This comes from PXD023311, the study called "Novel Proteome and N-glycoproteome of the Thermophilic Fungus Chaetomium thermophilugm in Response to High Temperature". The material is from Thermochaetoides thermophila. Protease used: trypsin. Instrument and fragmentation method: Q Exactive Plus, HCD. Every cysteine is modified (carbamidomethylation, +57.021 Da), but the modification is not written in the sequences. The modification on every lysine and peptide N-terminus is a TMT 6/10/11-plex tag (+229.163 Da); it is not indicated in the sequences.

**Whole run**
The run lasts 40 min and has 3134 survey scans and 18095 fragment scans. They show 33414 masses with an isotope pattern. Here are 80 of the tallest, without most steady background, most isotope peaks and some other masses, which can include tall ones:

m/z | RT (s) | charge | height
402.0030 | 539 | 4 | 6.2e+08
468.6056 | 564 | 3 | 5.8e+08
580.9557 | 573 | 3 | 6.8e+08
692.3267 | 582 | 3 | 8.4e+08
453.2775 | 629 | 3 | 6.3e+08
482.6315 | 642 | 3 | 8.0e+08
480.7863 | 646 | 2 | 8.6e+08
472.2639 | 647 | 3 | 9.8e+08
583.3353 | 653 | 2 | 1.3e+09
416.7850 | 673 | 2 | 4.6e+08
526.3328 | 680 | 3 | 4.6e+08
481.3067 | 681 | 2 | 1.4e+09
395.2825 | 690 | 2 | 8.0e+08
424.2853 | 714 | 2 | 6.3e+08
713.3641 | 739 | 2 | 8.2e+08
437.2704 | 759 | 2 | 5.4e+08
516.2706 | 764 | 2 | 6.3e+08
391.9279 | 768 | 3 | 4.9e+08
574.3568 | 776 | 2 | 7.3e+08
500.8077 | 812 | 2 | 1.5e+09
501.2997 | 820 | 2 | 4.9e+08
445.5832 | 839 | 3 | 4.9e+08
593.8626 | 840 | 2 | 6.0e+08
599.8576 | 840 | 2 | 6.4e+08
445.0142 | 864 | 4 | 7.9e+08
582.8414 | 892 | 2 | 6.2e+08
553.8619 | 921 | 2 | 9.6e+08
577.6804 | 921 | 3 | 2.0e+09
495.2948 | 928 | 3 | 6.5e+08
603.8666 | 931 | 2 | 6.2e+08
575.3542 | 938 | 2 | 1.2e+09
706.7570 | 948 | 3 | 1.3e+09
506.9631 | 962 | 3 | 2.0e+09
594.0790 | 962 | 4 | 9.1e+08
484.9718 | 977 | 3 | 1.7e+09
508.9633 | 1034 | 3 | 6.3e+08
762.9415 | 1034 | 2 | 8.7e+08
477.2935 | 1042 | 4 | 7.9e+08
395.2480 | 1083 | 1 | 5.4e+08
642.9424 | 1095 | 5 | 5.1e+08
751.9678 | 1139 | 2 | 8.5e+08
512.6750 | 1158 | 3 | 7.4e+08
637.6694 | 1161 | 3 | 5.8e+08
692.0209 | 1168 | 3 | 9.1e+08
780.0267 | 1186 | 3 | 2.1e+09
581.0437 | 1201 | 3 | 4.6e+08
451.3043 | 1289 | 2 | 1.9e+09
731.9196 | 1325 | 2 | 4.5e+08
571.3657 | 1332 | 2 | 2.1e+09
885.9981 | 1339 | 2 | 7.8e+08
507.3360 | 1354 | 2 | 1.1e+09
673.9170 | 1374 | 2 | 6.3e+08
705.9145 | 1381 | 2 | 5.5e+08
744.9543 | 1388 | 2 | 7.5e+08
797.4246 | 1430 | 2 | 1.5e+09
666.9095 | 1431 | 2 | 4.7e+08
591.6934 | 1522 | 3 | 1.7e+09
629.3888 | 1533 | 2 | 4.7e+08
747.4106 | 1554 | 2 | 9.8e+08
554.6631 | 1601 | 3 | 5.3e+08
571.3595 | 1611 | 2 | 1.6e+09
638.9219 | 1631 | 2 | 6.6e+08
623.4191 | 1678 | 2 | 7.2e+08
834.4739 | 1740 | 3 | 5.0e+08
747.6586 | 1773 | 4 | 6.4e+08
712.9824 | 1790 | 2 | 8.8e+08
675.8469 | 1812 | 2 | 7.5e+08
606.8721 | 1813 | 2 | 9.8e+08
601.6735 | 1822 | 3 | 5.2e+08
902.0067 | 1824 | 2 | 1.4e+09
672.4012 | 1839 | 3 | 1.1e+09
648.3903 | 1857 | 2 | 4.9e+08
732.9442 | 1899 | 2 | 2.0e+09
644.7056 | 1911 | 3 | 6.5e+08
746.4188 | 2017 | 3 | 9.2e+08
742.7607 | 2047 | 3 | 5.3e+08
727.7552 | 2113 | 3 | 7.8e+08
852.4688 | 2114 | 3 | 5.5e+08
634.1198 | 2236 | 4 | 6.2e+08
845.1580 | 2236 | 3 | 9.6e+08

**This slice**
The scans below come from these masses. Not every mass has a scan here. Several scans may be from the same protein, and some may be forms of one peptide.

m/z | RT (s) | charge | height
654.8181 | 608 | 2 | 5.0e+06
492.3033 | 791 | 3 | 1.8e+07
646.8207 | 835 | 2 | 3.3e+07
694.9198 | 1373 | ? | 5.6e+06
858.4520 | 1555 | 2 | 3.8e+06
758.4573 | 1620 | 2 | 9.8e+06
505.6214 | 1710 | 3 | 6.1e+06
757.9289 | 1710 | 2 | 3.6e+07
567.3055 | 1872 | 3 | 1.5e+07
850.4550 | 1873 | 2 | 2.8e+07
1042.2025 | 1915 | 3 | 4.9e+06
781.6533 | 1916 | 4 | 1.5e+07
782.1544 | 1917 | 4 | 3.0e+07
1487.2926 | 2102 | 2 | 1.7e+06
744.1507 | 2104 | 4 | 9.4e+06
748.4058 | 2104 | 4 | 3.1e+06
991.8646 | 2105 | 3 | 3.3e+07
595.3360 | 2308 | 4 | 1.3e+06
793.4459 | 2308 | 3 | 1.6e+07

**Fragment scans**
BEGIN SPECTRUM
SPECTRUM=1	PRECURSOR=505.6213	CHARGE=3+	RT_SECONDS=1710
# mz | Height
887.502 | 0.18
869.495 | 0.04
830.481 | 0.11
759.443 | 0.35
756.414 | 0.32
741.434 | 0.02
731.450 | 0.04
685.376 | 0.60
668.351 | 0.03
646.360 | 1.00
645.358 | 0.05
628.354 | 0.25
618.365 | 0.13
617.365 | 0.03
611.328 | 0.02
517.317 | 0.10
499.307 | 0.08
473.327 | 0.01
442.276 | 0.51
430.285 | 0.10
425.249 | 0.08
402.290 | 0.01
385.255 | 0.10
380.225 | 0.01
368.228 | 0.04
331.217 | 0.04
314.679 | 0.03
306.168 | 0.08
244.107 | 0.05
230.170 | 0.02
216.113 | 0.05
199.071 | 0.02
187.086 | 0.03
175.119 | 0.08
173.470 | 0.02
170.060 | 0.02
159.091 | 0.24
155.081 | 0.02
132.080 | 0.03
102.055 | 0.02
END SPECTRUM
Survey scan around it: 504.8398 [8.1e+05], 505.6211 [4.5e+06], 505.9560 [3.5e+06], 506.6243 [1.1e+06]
What each peak is:
* 102.055 = immonium E
* 155.081 = internal-GP
* 159.091 = immonium W
* 175.119 = y1
* 216.113 = internal-GW-CO
* 230.170 = whole tag
* 244.107 = internal-GW
* 306.168 = y5-NH3++
* 314.679 = y5++
* 331.217 = b1
* 368.228 = y3-NH3
* 385.255 = y3
* 402.290 = a2
* 425.249 = y4-NH3
* 430.285 = b2
* 442.276 = y4
* 499.307 = b3-H2O
* 517.317 = b3
* 611.328 = y5-NH3
* 618.365 = a4
* 628.354 = y5
* 646.360 = b4
* 668.351 = y6-NH3
* 685.376 = y6
* 731.450 = a5
* 741.434 = b5-H2O
* 756.414 = y7
* 759.443 = b5
* 830.481 = b6
* 869.495 = y8
* 887.502 = b7
ID: TVSELAGWGPLR
P(correct): 0.99

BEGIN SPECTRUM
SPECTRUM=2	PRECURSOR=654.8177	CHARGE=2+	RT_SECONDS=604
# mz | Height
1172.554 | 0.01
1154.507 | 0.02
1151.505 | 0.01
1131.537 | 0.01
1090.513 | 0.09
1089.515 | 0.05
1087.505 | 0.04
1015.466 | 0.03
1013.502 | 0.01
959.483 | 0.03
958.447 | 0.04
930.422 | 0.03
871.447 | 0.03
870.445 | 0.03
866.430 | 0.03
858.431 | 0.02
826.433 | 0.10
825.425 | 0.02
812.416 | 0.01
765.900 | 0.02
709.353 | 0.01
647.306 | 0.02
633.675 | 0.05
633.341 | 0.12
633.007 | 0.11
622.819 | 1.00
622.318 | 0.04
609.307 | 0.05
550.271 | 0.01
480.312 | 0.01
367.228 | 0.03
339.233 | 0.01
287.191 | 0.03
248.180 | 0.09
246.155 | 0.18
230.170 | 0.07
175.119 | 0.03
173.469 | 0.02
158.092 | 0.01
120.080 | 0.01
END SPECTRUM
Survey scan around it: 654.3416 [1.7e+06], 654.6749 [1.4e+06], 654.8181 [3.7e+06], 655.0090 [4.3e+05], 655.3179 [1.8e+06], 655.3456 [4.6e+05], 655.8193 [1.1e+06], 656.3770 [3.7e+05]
What each peak is:
* 120.080 = immonium F
* 158.092 = y1-NH3
* 175.119 = y1
* 230.170 = whole tag
* 287.191 = b1
* 550.271 = y6
* 622.819 = precursor-CH4SO++
* 866.430 = b10-CH4SO
* 930.422 = b10
* 958.447 = y12-CH4SO
* 1013.502 = b11-CH4SO
ID: GPGGGGM[+15.9949]GGGFGR
P(correct): 0.90

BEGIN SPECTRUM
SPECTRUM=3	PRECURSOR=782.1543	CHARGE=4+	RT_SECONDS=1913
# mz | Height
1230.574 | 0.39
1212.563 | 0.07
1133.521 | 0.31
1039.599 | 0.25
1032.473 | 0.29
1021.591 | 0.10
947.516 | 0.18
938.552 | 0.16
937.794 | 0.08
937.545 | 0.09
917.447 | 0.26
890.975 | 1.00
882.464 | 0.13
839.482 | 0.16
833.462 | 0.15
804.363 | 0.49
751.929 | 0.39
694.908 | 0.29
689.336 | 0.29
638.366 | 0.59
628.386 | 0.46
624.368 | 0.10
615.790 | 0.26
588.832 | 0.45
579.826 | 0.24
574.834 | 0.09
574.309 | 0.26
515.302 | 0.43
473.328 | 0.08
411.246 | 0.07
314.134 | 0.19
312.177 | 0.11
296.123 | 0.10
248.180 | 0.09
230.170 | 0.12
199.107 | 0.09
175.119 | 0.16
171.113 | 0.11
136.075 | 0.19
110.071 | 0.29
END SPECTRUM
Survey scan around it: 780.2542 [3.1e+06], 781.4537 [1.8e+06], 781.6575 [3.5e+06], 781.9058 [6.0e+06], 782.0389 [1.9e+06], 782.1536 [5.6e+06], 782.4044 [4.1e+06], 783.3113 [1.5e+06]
What each peak is:
* 110.071 = immonium H
* 136.075 = immonium Y
* 171.113 = internal-PT-CO
* 175.119 = y1
* 199.107 = internal-PT
* 230.170 = whole tag
* 296.123 = internal-PTD-H2O
* 312.177 = y2
* 314.134 = internal-PTD
* 411.246 = y3
* 515.302 = b3
* 574.309 = y4
* 579.826 = b9-H2O++
* 588.832 = b9++
* 615.790 = y10++
* 628.386 = b4
* 638.366 = b10++
* 689.336 = y5
* 694.908 = b11++
* 751.929 = b12++
* 804.363 = y6
* 833.462 = b13++
* 839.482 = b6
* 882.464 = b14-NH3++
* 890.975 = b14++
* 917.447 = y7
* 938.552 = b7
* 947.516 = b15++
* 1021.591 = b8-H2O
* 1032.473 = y8
* 1039.599 = b8
* 1133.521 = y9
* 1212.563 = y10-H2O
* 1230.574 = y10
ID: GLDIPNVTHVINYDLPTDIDDYVHR at M+2
P(correct): 0.99

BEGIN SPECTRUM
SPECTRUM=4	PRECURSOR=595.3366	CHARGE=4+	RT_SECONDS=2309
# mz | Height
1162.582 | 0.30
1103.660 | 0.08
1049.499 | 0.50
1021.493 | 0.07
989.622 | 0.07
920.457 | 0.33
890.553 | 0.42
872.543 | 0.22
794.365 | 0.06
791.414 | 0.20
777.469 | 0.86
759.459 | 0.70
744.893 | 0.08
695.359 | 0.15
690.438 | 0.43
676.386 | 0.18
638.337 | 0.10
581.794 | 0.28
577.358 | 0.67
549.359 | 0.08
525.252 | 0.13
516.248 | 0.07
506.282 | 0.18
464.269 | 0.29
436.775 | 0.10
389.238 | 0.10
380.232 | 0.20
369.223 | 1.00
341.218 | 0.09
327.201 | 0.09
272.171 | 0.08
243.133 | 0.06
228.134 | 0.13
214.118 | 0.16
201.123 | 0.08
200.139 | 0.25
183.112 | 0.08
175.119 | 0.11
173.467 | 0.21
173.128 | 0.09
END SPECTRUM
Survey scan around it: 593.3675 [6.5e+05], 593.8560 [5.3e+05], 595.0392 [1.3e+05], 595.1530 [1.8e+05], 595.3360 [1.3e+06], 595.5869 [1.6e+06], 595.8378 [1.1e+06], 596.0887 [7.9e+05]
What each peak is:
* 173.128 = internal-LS-CO
* 175.119 = y1
* 183.112 = internal-LS-H2O
* 200.139 = internal-NL-CO
* 201.123 = internal-LS
* 214.118 = internal-VN
* 228.134 = internal-NL
* 243.133 = internal-LE
* 272.171 = y2
* 327.201 = internal-LVN
* 341.218 = internal-NLL
* 369.223 = y3
* 464.269 = b2
* 506.282 = y4
* 516.248 = y9-H2O++
* 525.252 = y9++
* 549.359 = a3
* 577.358 = b3
* 581.794 = y10++
* 638.337 = y11++
* 676.386 = y6
* 690.438 = b4
* 695.359 = y12++
* 744.893 = y13++
* 759.459 = b5-H2O
* 777.469 = b5
* 791.414 = y7
* 872.543 = b6-H2O
* 890.553 = b6
* 920.457 = y8
* 989.622 = b7
* 1049.499 = y9
* 1103.660 = b8
* 1162.582 = y10
ID: SFLLSLVNLLEEDVAHPPR
P(correct): 0.99

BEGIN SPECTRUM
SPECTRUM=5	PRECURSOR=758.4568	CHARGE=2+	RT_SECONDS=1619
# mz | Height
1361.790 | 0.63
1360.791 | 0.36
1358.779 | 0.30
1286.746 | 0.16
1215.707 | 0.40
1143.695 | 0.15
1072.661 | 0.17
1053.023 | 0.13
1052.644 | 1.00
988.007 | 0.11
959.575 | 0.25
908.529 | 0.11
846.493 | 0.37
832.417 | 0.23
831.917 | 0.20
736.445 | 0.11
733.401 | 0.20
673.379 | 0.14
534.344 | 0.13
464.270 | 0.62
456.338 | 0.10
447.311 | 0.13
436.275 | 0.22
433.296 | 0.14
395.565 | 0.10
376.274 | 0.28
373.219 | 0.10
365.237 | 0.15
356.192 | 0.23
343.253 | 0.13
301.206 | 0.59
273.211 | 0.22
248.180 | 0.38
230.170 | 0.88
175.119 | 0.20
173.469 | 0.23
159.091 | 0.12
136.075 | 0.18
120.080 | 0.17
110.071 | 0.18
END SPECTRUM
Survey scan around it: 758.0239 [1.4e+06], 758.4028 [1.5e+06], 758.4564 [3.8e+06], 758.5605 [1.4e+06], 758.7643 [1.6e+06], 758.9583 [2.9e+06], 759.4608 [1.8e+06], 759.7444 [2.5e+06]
What each peak is:
* 136.075 = immonium Y
* 175.119 = y1
* 230.170 = whole tag
* 273.211 = a1
* 301.206 = b1
* 356.192 = y3-NH3
* 373.219 = y3
* 436.275 = a2
* 464.270 = b2
* 733.401 = b5
* 846.493 = b6
* 959.575 = b7
* 1052.644 = y10
* 1072.661 = b8
* 1143.695 = b9
* 1215.707 = y11
ID: AYPTALILAPTR
P(correct): 0.99

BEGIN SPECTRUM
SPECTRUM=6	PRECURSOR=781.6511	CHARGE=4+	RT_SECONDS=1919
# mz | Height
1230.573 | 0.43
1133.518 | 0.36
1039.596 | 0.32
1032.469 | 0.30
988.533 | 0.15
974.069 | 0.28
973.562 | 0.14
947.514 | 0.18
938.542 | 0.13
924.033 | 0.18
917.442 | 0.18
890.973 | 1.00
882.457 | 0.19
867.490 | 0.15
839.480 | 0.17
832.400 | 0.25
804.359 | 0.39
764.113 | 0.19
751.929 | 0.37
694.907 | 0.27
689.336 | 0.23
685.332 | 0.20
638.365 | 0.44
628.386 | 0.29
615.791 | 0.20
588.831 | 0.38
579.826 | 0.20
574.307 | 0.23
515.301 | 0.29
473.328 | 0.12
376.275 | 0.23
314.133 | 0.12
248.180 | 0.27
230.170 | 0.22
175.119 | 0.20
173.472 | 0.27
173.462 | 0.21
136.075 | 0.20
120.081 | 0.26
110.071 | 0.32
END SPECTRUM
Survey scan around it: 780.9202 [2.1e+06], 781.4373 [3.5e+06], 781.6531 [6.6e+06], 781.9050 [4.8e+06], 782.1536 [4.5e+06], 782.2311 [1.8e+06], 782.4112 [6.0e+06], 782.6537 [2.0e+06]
What each peak is:
* 110.071 = immonium H
* 136.075 = immonium Y
* 175.119 = y1
* 230.170 = whole tag
* 314.133 = internal-PTD
* 515.301 = b3
* 574.307 = y4
* 579.826 = b9-H2O++
* 588.831 = b9++
* 615.791 = y10++
* 628.386 = b4
* 638.365 = b10++
* 689.336 = y5
* 694.907 = b11++
* 751.929 = b12++
* 804.359 = y6
* 839.480 = b6
* 882.457 = b14-NH3++
* 890.973 = b14++
* 917.442 = y7
* 938.542 = b7
* 947.514 = b15++
* 1032.469 = y8
* 1039.596 = b8
* 1133.518 = y9
* 1230.573 = y10
ID: GLDIPNVTHVINYDLPTDIDDYVHR
P(correct): 0.99

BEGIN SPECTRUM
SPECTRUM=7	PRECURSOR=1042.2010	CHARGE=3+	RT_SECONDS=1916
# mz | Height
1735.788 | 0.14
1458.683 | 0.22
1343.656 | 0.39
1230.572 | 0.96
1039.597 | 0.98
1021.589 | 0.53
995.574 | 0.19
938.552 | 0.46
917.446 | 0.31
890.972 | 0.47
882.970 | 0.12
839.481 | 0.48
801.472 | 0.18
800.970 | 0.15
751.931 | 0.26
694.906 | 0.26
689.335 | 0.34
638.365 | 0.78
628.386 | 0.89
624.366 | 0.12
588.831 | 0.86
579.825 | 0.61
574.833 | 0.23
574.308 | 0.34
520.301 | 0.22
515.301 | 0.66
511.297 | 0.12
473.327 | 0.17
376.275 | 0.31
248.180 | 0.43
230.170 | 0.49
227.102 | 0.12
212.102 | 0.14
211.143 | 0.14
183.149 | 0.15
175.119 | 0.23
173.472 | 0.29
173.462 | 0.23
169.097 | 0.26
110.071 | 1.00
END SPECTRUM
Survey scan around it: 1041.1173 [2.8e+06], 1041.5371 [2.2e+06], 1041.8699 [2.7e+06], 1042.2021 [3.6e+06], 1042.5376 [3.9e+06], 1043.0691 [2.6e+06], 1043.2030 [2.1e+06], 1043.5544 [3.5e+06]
What each peak is:
* 110.071 = immonium H
* 175.119 = y1
* 183.149 = internal-IP-CO
* 211.143 = internal-IP
* 212.102 = internal-PN
* 230.170 = whole tag
* 515.301 = b3
* 574.308 = y4
* 579.825 = b9-H2O++
* 588.831 = b9++
* 628.386 = b4
* 638.365 = b10++
* 689.335 = y5
* 694.906 = b11++
* 751.931 = b12++
* 839.481 = b6
* 890.972 = b14++
* 917.446 = y7
* 938.552 = b7
* 1021.589 = b8-H2O
* 1039.597 = b8
* 1230.572 = y10
* 1343.656 = y11
* 1458.683 = y12
* 1735.788 = y14
ID: GLDIPNVTHVINYDLPTDIDDYVHR at M+1
P(correct): 0.99

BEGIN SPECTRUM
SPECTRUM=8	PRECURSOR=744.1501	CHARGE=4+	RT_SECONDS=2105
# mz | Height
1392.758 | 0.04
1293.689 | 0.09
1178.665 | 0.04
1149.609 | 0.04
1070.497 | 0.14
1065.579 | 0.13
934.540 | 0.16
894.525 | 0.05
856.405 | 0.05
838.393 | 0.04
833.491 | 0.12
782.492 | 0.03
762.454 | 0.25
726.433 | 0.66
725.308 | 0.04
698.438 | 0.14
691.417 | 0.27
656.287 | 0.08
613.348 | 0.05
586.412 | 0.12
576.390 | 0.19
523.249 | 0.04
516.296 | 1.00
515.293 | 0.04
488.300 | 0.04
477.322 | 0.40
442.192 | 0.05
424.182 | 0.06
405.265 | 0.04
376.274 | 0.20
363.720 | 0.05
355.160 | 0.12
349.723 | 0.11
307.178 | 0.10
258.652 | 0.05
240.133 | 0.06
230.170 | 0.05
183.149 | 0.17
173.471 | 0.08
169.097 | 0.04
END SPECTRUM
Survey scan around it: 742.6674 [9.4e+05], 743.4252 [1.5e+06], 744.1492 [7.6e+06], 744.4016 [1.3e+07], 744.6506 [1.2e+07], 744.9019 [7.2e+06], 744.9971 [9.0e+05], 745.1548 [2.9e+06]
What each peak is:
* 169.097 = internal-PA
* 230.170 = whole tag
* 240.133 = internal-PAA
* 355.160 = internal-PAAD
* 376.274 = y1
* 442.192 = internal-PAADS
* 477.322 = y2
* 488.300 = a3
* 516.296 = b3
* 576.390 = y3
* 613.348 = b4
* 691.417 = y4
* 698.438 = a5
* 726.433 = b5
* 762.454 = y5
* 833.491 = y6
* 894.525 = b7
* 934.540 = y7
* 1065.579 = y8
* 1149.609 = b10-H2O
* 1178.665 = y9
* 1293.689 = y10
* 1392.758 = y11
ID: TGQPIPAADSVDSLVDIMTAADVTK
P(correct): 0.99

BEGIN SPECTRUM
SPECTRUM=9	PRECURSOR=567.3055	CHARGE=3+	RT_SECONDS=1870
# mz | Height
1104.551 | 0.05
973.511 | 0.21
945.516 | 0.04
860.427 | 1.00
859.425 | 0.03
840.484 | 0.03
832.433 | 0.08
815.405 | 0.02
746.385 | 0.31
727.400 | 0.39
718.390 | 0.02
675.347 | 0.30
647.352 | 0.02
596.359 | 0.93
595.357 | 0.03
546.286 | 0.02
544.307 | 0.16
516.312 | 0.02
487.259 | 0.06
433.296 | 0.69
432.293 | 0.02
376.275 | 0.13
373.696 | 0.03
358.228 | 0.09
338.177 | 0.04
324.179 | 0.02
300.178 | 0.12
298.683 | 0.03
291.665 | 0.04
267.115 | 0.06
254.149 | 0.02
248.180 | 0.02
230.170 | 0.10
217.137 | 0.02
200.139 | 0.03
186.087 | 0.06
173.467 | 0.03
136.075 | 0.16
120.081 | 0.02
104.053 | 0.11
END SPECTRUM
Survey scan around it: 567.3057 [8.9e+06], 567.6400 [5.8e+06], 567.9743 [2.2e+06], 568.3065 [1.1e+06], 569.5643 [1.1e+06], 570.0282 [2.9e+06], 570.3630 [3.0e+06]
What each peak is:
* 104.053 = immonium M
* 136.075 = immonium Y
* 186.087 = internal-AN
* 230.170 = whole tag
* 298.683 = y3++
* 358.228 = b1
* 376.275 = y1
* 433.296 = y2
* 516.312 = a2
* 544.307 = b2
* 596.359 = y3
* 647.352 = a3
* 675.347 = b3
* 718.390 = a4
* 727.400 = y4
* 746.385 = b4
* 832.433 = a5
* 840.484 = y5
* 860.427 = b5
* 945.516 = a6
* 973.511 = b6
* 1104.551 = b7
ID: QWMANIMYGK
P(correct): 0.99

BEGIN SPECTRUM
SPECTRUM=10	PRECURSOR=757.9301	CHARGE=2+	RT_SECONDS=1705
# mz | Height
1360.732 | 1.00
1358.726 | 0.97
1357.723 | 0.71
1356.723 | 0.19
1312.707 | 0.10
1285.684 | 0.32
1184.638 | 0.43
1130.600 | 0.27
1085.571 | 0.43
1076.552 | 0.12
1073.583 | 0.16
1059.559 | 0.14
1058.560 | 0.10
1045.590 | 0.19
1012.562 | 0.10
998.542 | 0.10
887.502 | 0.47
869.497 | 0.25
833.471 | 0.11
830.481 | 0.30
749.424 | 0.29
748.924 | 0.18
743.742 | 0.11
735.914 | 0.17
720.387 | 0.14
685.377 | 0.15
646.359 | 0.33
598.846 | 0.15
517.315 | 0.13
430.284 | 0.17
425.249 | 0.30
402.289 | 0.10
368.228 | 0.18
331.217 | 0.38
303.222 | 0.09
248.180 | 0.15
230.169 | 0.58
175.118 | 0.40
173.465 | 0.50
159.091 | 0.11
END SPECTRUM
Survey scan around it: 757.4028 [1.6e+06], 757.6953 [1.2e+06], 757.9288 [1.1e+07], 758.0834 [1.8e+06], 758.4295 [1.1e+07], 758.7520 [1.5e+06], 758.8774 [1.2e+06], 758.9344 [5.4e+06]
The same neutral mass as scan 1, in a different charge state and at about the same time. Recurring here: scan 1's b2, b3, b4, b6, b7, y1, y6 and y8.
What each peak is:
* 159.091 = immonium W
* 175.118 = y1
* 230.169 = whole tag
* 303.222 = a1
* 331.217 = b1
* 368.228 = y3-NH3
* 402.289 = a2
* 425.249 = y4-NH3
* 430.284 = b2
* 517.315 = b3
* 646.359 = b4
* 685.377 = y6
* 748.924 = precursor-H2O++
* 749.424 = precursor-H2O++ M+1
* 830.481 = b6
* 869.497 = y8
* 887.502 = b7
* 998.542 = y9
* 1045.590 = a8
* 1073.583 = b8
* 1085.571 = y10
* 1130.600 = b9
* 1184.638 = y11
ID: TVSELAGWGPLR
P(correct): 0.99

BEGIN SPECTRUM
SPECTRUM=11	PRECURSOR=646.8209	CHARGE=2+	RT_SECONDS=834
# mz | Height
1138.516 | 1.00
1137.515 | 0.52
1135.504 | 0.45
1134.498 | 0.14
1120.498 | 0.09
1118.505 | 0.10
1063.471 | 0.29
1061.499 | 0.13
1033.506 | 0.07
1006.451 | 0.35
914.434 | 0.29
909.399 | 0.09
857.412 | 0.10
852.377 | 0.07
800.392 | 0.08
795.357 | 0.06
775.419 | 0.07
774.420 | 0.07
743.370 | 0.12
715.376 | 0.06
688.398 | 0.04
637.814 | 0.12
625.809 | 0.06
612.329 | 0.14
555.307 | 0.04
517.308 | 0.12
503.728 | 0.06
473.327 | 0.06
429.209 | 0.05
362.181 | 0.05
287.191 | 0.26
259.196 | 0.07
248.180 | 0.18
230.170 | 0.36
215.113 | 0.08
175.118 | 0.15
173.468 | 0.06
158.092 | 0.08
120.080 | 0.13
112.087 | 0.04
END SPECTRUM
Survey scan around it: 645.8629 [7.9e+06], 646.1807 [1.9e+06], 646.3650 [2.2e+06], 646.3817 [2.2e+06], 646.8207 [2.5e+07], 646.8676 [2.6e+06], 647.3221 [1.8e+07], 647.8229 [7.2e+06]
Compared with scan 2, this peptide measures about 15.99 Da lighter. The peaks in common include that scan's b1 and y1. Shifted by that mass: that scan's b10 to 914.434.
What each peak is:
* 112.087 = immonium R-NH3
* 120.080 = immonium F
* 158.092 = y1-NH3
* 175.118 = y1
* 215.113 = y2-NH3
* 230.170 = whole tag
* 259.196 = a1
* 287.191 = b1
* 362.181 = y3-NH3
* 503.728 = y12++
* 555.307 = b5
* 612.329 = b6
* 637.814 = precursor-H2O++
* 715.376 = a7
* 743.370 = b7
* 795.357 = y9
* 800.392 = b8
* 852.377 = y10
* 857.412 = b9
* 909.399 = y11
* 914.434 = b10
* 1006.451 = y12
* 1033.506 = a11
* 1061.499 = b11
ID: GPGGGGMGGGFGR
P(correct): 0.99

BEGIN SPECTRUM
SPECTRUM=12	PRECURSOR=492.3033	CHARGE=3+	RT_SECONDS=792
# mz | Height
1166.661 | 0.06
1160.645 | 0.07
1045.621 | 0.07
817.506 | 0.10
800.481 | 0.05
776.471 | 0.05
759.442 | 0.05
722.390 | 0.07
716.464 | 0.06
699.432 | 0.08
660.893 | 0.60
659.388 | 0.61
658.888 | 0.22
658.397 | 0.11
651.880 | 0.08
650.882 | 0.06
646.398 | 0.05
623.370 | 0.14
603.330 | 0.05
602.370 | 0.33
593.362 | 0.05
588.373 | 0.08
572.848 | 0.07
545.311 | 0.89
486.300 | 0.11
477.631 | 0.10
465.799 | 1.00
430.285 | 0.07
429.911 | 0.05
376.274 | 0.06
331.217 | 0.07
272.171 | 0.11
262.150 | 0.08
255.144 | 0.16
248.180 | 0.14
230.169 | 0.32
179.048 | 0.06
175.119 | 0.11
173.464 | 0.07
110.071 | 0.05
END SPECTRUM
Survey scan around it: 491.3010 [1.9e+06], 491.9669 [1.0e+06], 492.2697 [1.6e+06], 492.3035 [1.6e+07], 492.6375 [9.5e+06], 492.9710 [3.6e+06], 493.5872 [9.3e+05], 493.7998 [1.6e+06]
What each peak is:
* 175.119 = y1
* 230.169 = whole tag
* 255.144 = y2-NH3
* 272.171 = y2
* 331.217 = b1
* 430.285 = b2
* 465.799 = y6++
* 486.300 = precursor-H2O+++
* 545.311 = b3
* 572.848 = y8++
* 593.362 = b7-H2O++
* 602.370 = b7++
* 658.397 = b4
* 699.432 = y4-NH3
* 716.464 = y4
* 759.442 = b5
* 800.481 = y5-NH3
* 817.506 = y5
* 1045.621 = y7
ID: TVDITSKPR
P(correct): 0.99

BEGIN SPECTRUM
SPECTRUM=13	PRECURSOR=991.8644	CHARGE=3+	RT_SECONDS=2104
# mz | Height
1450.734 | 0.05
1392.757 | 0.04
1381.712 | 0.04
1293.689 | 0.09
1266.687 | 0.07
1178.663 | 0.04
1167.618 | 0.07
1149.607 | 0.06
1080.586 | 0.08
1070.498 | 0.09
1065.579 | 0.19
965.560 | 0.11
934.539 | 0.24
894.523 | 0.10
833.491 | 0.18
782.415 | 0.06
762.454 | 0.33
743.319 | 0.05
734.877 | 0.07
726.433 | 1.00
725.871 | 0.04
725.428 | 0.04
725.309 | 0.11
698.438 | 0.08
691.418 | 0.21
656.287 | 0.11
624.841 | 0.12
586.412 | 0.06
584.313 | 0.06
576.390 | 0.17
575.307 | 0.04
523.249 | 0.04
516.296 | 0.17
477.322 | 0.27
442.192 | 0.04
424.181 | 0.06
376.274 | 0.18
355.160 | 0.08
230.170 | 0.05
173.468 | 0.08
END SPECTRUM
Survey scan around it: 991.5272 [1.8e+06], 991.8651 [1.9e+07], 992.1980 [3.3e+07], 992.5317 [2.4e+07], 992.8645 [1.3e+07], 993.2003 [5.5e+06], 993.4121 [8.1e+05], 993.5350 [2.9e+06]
Same neutral mass as scan 8, in a different charge state and at about the same time. Recurring here: that scan's y4, y5, y6, y7, y8, y9, y10 and y11.
What each peak is:
* 230.170 = whole tag
* 355.160 = internal-PAAD
* 376.274 = y1
* 442.192 = internal-PAADS
* 477.322 = y2
* 516.296 = b3
* 576.390 = y3
* 691.418 = y4
* 698.438 = a5
* 726.433 = b5
* 762.454 = y5
* 833.491 = y6
* 894.523 = b7
* 934.539 = y7
* 965.560 = b8
* 1065.579 = y8
* 1080.586 = b9
* 1149.607 = b10-H2O
* 1167.618 = b10
* 1178.663 = y9
* 1266.687 = b11
* 1293.689 = y10
* 1381.712 = b12
* 1392.757 = y11
* 1450.734 = b13-H2O
ID: TGQPIPAADSVDSLVDIMTAADVTK
P(correct): 0.99

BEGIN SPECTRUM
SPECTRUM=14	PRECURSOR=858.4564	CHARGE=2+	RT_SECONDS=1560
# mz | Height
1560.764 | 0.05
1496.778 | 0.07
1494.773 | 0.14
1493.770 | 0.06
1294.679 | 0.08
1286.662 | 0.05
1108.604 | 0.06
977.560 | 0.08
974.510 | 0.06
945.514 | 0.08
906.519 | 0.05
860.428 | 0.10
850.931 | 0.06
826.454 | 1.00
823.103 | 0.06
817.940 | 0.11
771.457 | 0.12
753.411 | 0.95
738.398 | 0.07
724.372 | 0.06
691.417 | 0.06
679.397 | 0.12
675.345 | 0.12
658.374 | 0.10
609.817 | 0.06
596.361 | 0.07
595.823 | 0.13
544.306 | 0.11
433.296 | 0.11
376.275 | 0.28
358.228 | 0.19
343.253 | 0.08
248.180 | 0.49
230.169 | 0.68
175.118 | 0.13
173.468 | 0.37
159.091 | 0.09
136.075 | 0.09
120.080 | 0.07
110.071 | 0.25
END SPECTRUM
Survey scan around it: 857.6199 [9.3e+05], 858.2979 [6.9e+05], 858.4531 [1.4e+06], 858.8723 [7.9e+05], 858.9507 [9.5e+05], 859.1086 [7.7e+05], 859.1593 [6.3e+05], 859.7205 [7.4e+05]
Against scan 9, this peptide measures about 16.00 Da heavier. Recurring here: scan 9's b1, b2, b3, b5, y1, y2 and y3.
What each peak is:
* 136.075 = immonium Y
* 159.091 = immonium W
* 230.169 = whole tag
* 358.228 = b1
* 376.275 = y1
* 433.296 = y2
* 544.306 = b2
* 596.361 = y3
* 675.345 = b3
* 679.397 = y4-CH4SO
* 826.454 = precursor-CH4SO++
* 860.428 = b5
* 906.519 = y6-CH4SO
* 977.560 = y7-CH4SO
* 1108.604 = y8-CH4SO
* 1294.679 = y9-CH4SO
ID: QWMANIM[+15.9949]YGK
P(correct): 0.99

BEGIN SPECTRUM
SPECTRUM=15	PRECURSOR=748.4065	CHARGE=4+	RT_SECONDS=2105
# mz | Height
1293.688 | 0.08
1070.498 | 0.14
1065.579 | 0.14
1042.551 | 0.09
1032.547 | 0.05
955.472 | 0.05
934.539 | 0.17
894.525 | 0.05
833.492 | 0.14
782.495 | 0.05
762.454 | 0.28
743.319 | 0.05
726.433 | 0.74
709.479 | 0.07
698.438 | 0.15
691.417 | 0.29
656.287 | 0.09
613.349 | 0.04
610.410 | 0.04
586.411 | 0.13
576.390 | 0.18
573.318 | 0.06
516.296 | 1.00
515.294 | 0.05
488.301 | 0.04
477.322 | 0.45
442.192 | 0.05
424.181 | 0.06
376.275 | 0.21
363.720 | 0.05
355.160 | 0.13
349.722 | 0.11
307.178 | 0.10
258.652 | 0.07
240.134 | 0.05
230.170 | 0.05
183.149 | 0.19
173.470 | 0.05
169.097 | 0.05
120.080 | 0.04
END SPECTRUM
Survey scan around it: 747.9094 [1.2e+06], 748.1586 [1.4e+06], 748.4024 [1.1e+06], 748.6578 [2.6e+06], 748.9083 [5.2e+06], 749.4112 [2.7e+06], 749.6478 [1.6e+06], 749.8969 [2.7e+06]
What each peak is:
* 169.097 = internal-PA
* 230.170 = whole tag
* 240.134 = internal-PAA
* 355.160 = internal-PAAD
* 376.275 = y1
* 442.192 = internal-PAADS
* 477.322 = y2
* 488.301 = a3
* 516.296 = b3
* 576.390 = y3
* 613.349 = b4
* 691.417 = y4
* 698.438 = a5
* 726.433 = b5
* 762.454 = y5
* 833.492 = y6
* 894.525 = b7
* 934.539 = y7
ID: TGQPIPAADSVDSLVDIM[+15.9949]TAADVTK at M+1
P(correct): 0.90

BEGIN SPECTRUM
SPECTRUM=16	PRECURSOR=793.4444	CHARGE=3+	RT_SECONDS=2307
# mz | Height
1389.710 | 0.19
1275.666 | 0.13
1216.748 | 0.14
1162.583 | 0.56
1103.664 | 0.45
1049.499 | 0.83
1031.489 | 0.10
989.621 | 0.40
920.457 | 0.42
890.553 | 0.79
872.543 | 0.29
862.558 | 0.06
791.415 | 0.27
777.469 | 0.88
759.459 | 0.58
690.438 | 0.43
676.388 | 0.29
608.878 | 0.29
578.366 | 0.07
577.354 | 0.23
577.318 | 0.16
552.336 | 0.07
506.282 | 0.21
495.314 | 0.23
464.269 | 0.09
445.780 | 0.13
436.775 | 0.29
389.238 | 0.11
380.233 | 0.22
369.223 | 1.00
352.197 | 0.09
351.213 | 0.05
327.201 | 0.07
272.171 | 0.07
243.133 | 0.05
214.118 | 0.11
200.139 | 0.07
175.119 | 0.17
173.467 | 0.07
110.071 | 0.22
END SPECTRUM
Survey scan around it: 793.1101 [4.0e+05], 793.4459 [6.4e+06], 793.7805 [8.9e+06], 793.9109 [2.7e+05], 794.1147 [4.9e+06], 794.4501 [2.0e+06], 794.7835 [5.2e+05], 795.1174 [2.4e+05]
The same neutral mass as scan 4, at another charge and at about the same time. The peaks in common include that scan's y2, y3, y4, y6, y7, y8, y9 and y10.
What each peak is:
* 110.071 = immonium H
* 175.119 = y1
* 214.118 = internal-VN
* 243.133 = internal-LE
* 272.171 = y2
* 327.201 = internal-LVN
* 351.213 = y3-H2O
* 352.197 = y3-NH3
* 369.223 = y3
* 464.269 = b2
* 506.282 = y4
* 577.318 = y5
* 577.354 = b3
* 676.388 = y6
* 690.438 = b4
* 759.459 = b5-H2O
* 777.469 = b5
* 791.415 = y7
* 862.558 = a6
* 872.543 = b6-H2O
* 890.553 = b6
* 920.457 = y8
* 989.621 = b7
* 1031.489 = y9-H2O
* 1049.499 = y9
* 1103.664 = b8
* 1162.583 = y10
* 1216.748 = b9
* 1275.666 = y11
* 1389.710 = y12
ID: SFLLSLVNLLEEDVAHPPR
P(correct): 0.99

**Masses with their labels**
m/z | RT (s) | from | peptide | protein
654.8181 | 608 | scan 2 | GPGGGGM[+15.9949]GGGFGR | ATP-dependent RNA helicase DED1 (G0SG53)
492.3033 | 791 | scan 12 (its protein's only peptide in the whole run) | TVDITSKPR | N(6)-L-threonylcarbamoyladenine synthase (G0SGV8) (rests on one peptide)
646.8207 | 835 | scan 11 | GPGGGGMGGGFGR | ATP-dependent RNA helicase DED1 (G0SG53)
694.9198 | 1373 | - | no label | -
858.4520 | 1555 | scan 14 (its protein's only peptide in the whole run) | QWMANIM[+15.9949]YGK | Branched-chain-amino-acid aminotransferase (G0SE93) (rests on one peptide)
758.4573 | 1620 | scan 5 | AYPTALILAPTR | ATP-dependent RNA helicase DED1 (G0SG53)
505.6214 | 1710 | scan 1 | TVSELAGWGPLR | Putative mitochondrial outer membrane beta-barrel protein (G0S9N6)
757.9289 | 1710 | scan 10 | TVSELAGWGPLR | Putative mitochondrial outer membrane beta-barrel protein (G0S9N6)
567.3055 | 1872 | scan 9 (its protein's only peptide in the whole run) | QWMANIMYGK | Branched-chain-amino-acid aminotransferase (G0SE93) (rests on one peptide)
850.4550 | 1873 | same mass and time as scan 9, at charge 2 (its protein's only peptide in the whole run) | QWMANIMYGK | Branched-chain-amino-acid aminotransferase (G0SE93) (rests on one peptide)
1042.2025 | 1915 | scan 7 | GLDIPNVTHVINYDLPTDIDDYVHR at M+1 | ATP-dependent RNA helicase DED1 (G0SG53)
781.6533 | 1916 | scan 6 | GLDIPNVTHVINYDLPTDIDDYVHR | ATP-dependent RNA helicase DED1 (G0SG53)
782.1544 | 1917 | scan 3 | GLDIPNVTHVINYDLPTDIDDYVHR at M+2 | ATP-dependent RNA helicase DED1 (G0SG53)
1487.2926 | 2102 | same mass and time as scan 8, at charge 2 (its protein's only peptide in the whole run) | TGQPIPAADSVDSLVDIMTAADVTK | Pyrroloquinoline quinone-dependent pyranose dehydrogenase beta-propeller domain-containing protein (G0SA61) (rests on one peptide)
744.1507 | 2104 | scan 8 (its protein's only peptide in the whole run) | TGQPIPAADSVDSLVDIMTAADVTK | Pyrroloquinoline quinone-dependent pyranose dehydrogenase beta-propeller domain-containing protein (G0SA61) (rests on one peptide)
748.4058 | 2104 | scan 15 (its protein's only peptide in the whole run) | TGQPIPAADSVDSLVDIM[+15.9949]TAADVTK at M+1 | Pyrroloquinoline quinone-dependent pyranose dehydrogenase beta-propeller domain-containing protein (G0SA61) (rests on one peptide)
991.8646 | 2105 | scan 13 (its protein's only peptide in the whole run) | TGQPIPAADSVDSLVDIMTAADVTK | Pyrroloquinoline quinone-dependent pyranose dehydrogenase beta-propeller domain-containing protein (G0SA61) (rests on one peptide)
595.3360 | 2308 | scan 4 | SFLLSLVNLLEEDVAHPPR | Ring finger-like protein (G0SA81)
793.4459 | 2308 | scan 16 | SFLLSLVNLLEEDVAHPPR | Ring finger-like protein (G0SA81)

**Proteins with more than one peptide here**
- Scans 2, 3, 5, 6, 7 and 11: 3 peptides of ATP-dependent RNA helicase DED1 (CTHT_0065070, G0SG53, Chaetomium thermophilum). These scans cover residues 108-120, 262-273 and 500-524 of its 658 residues.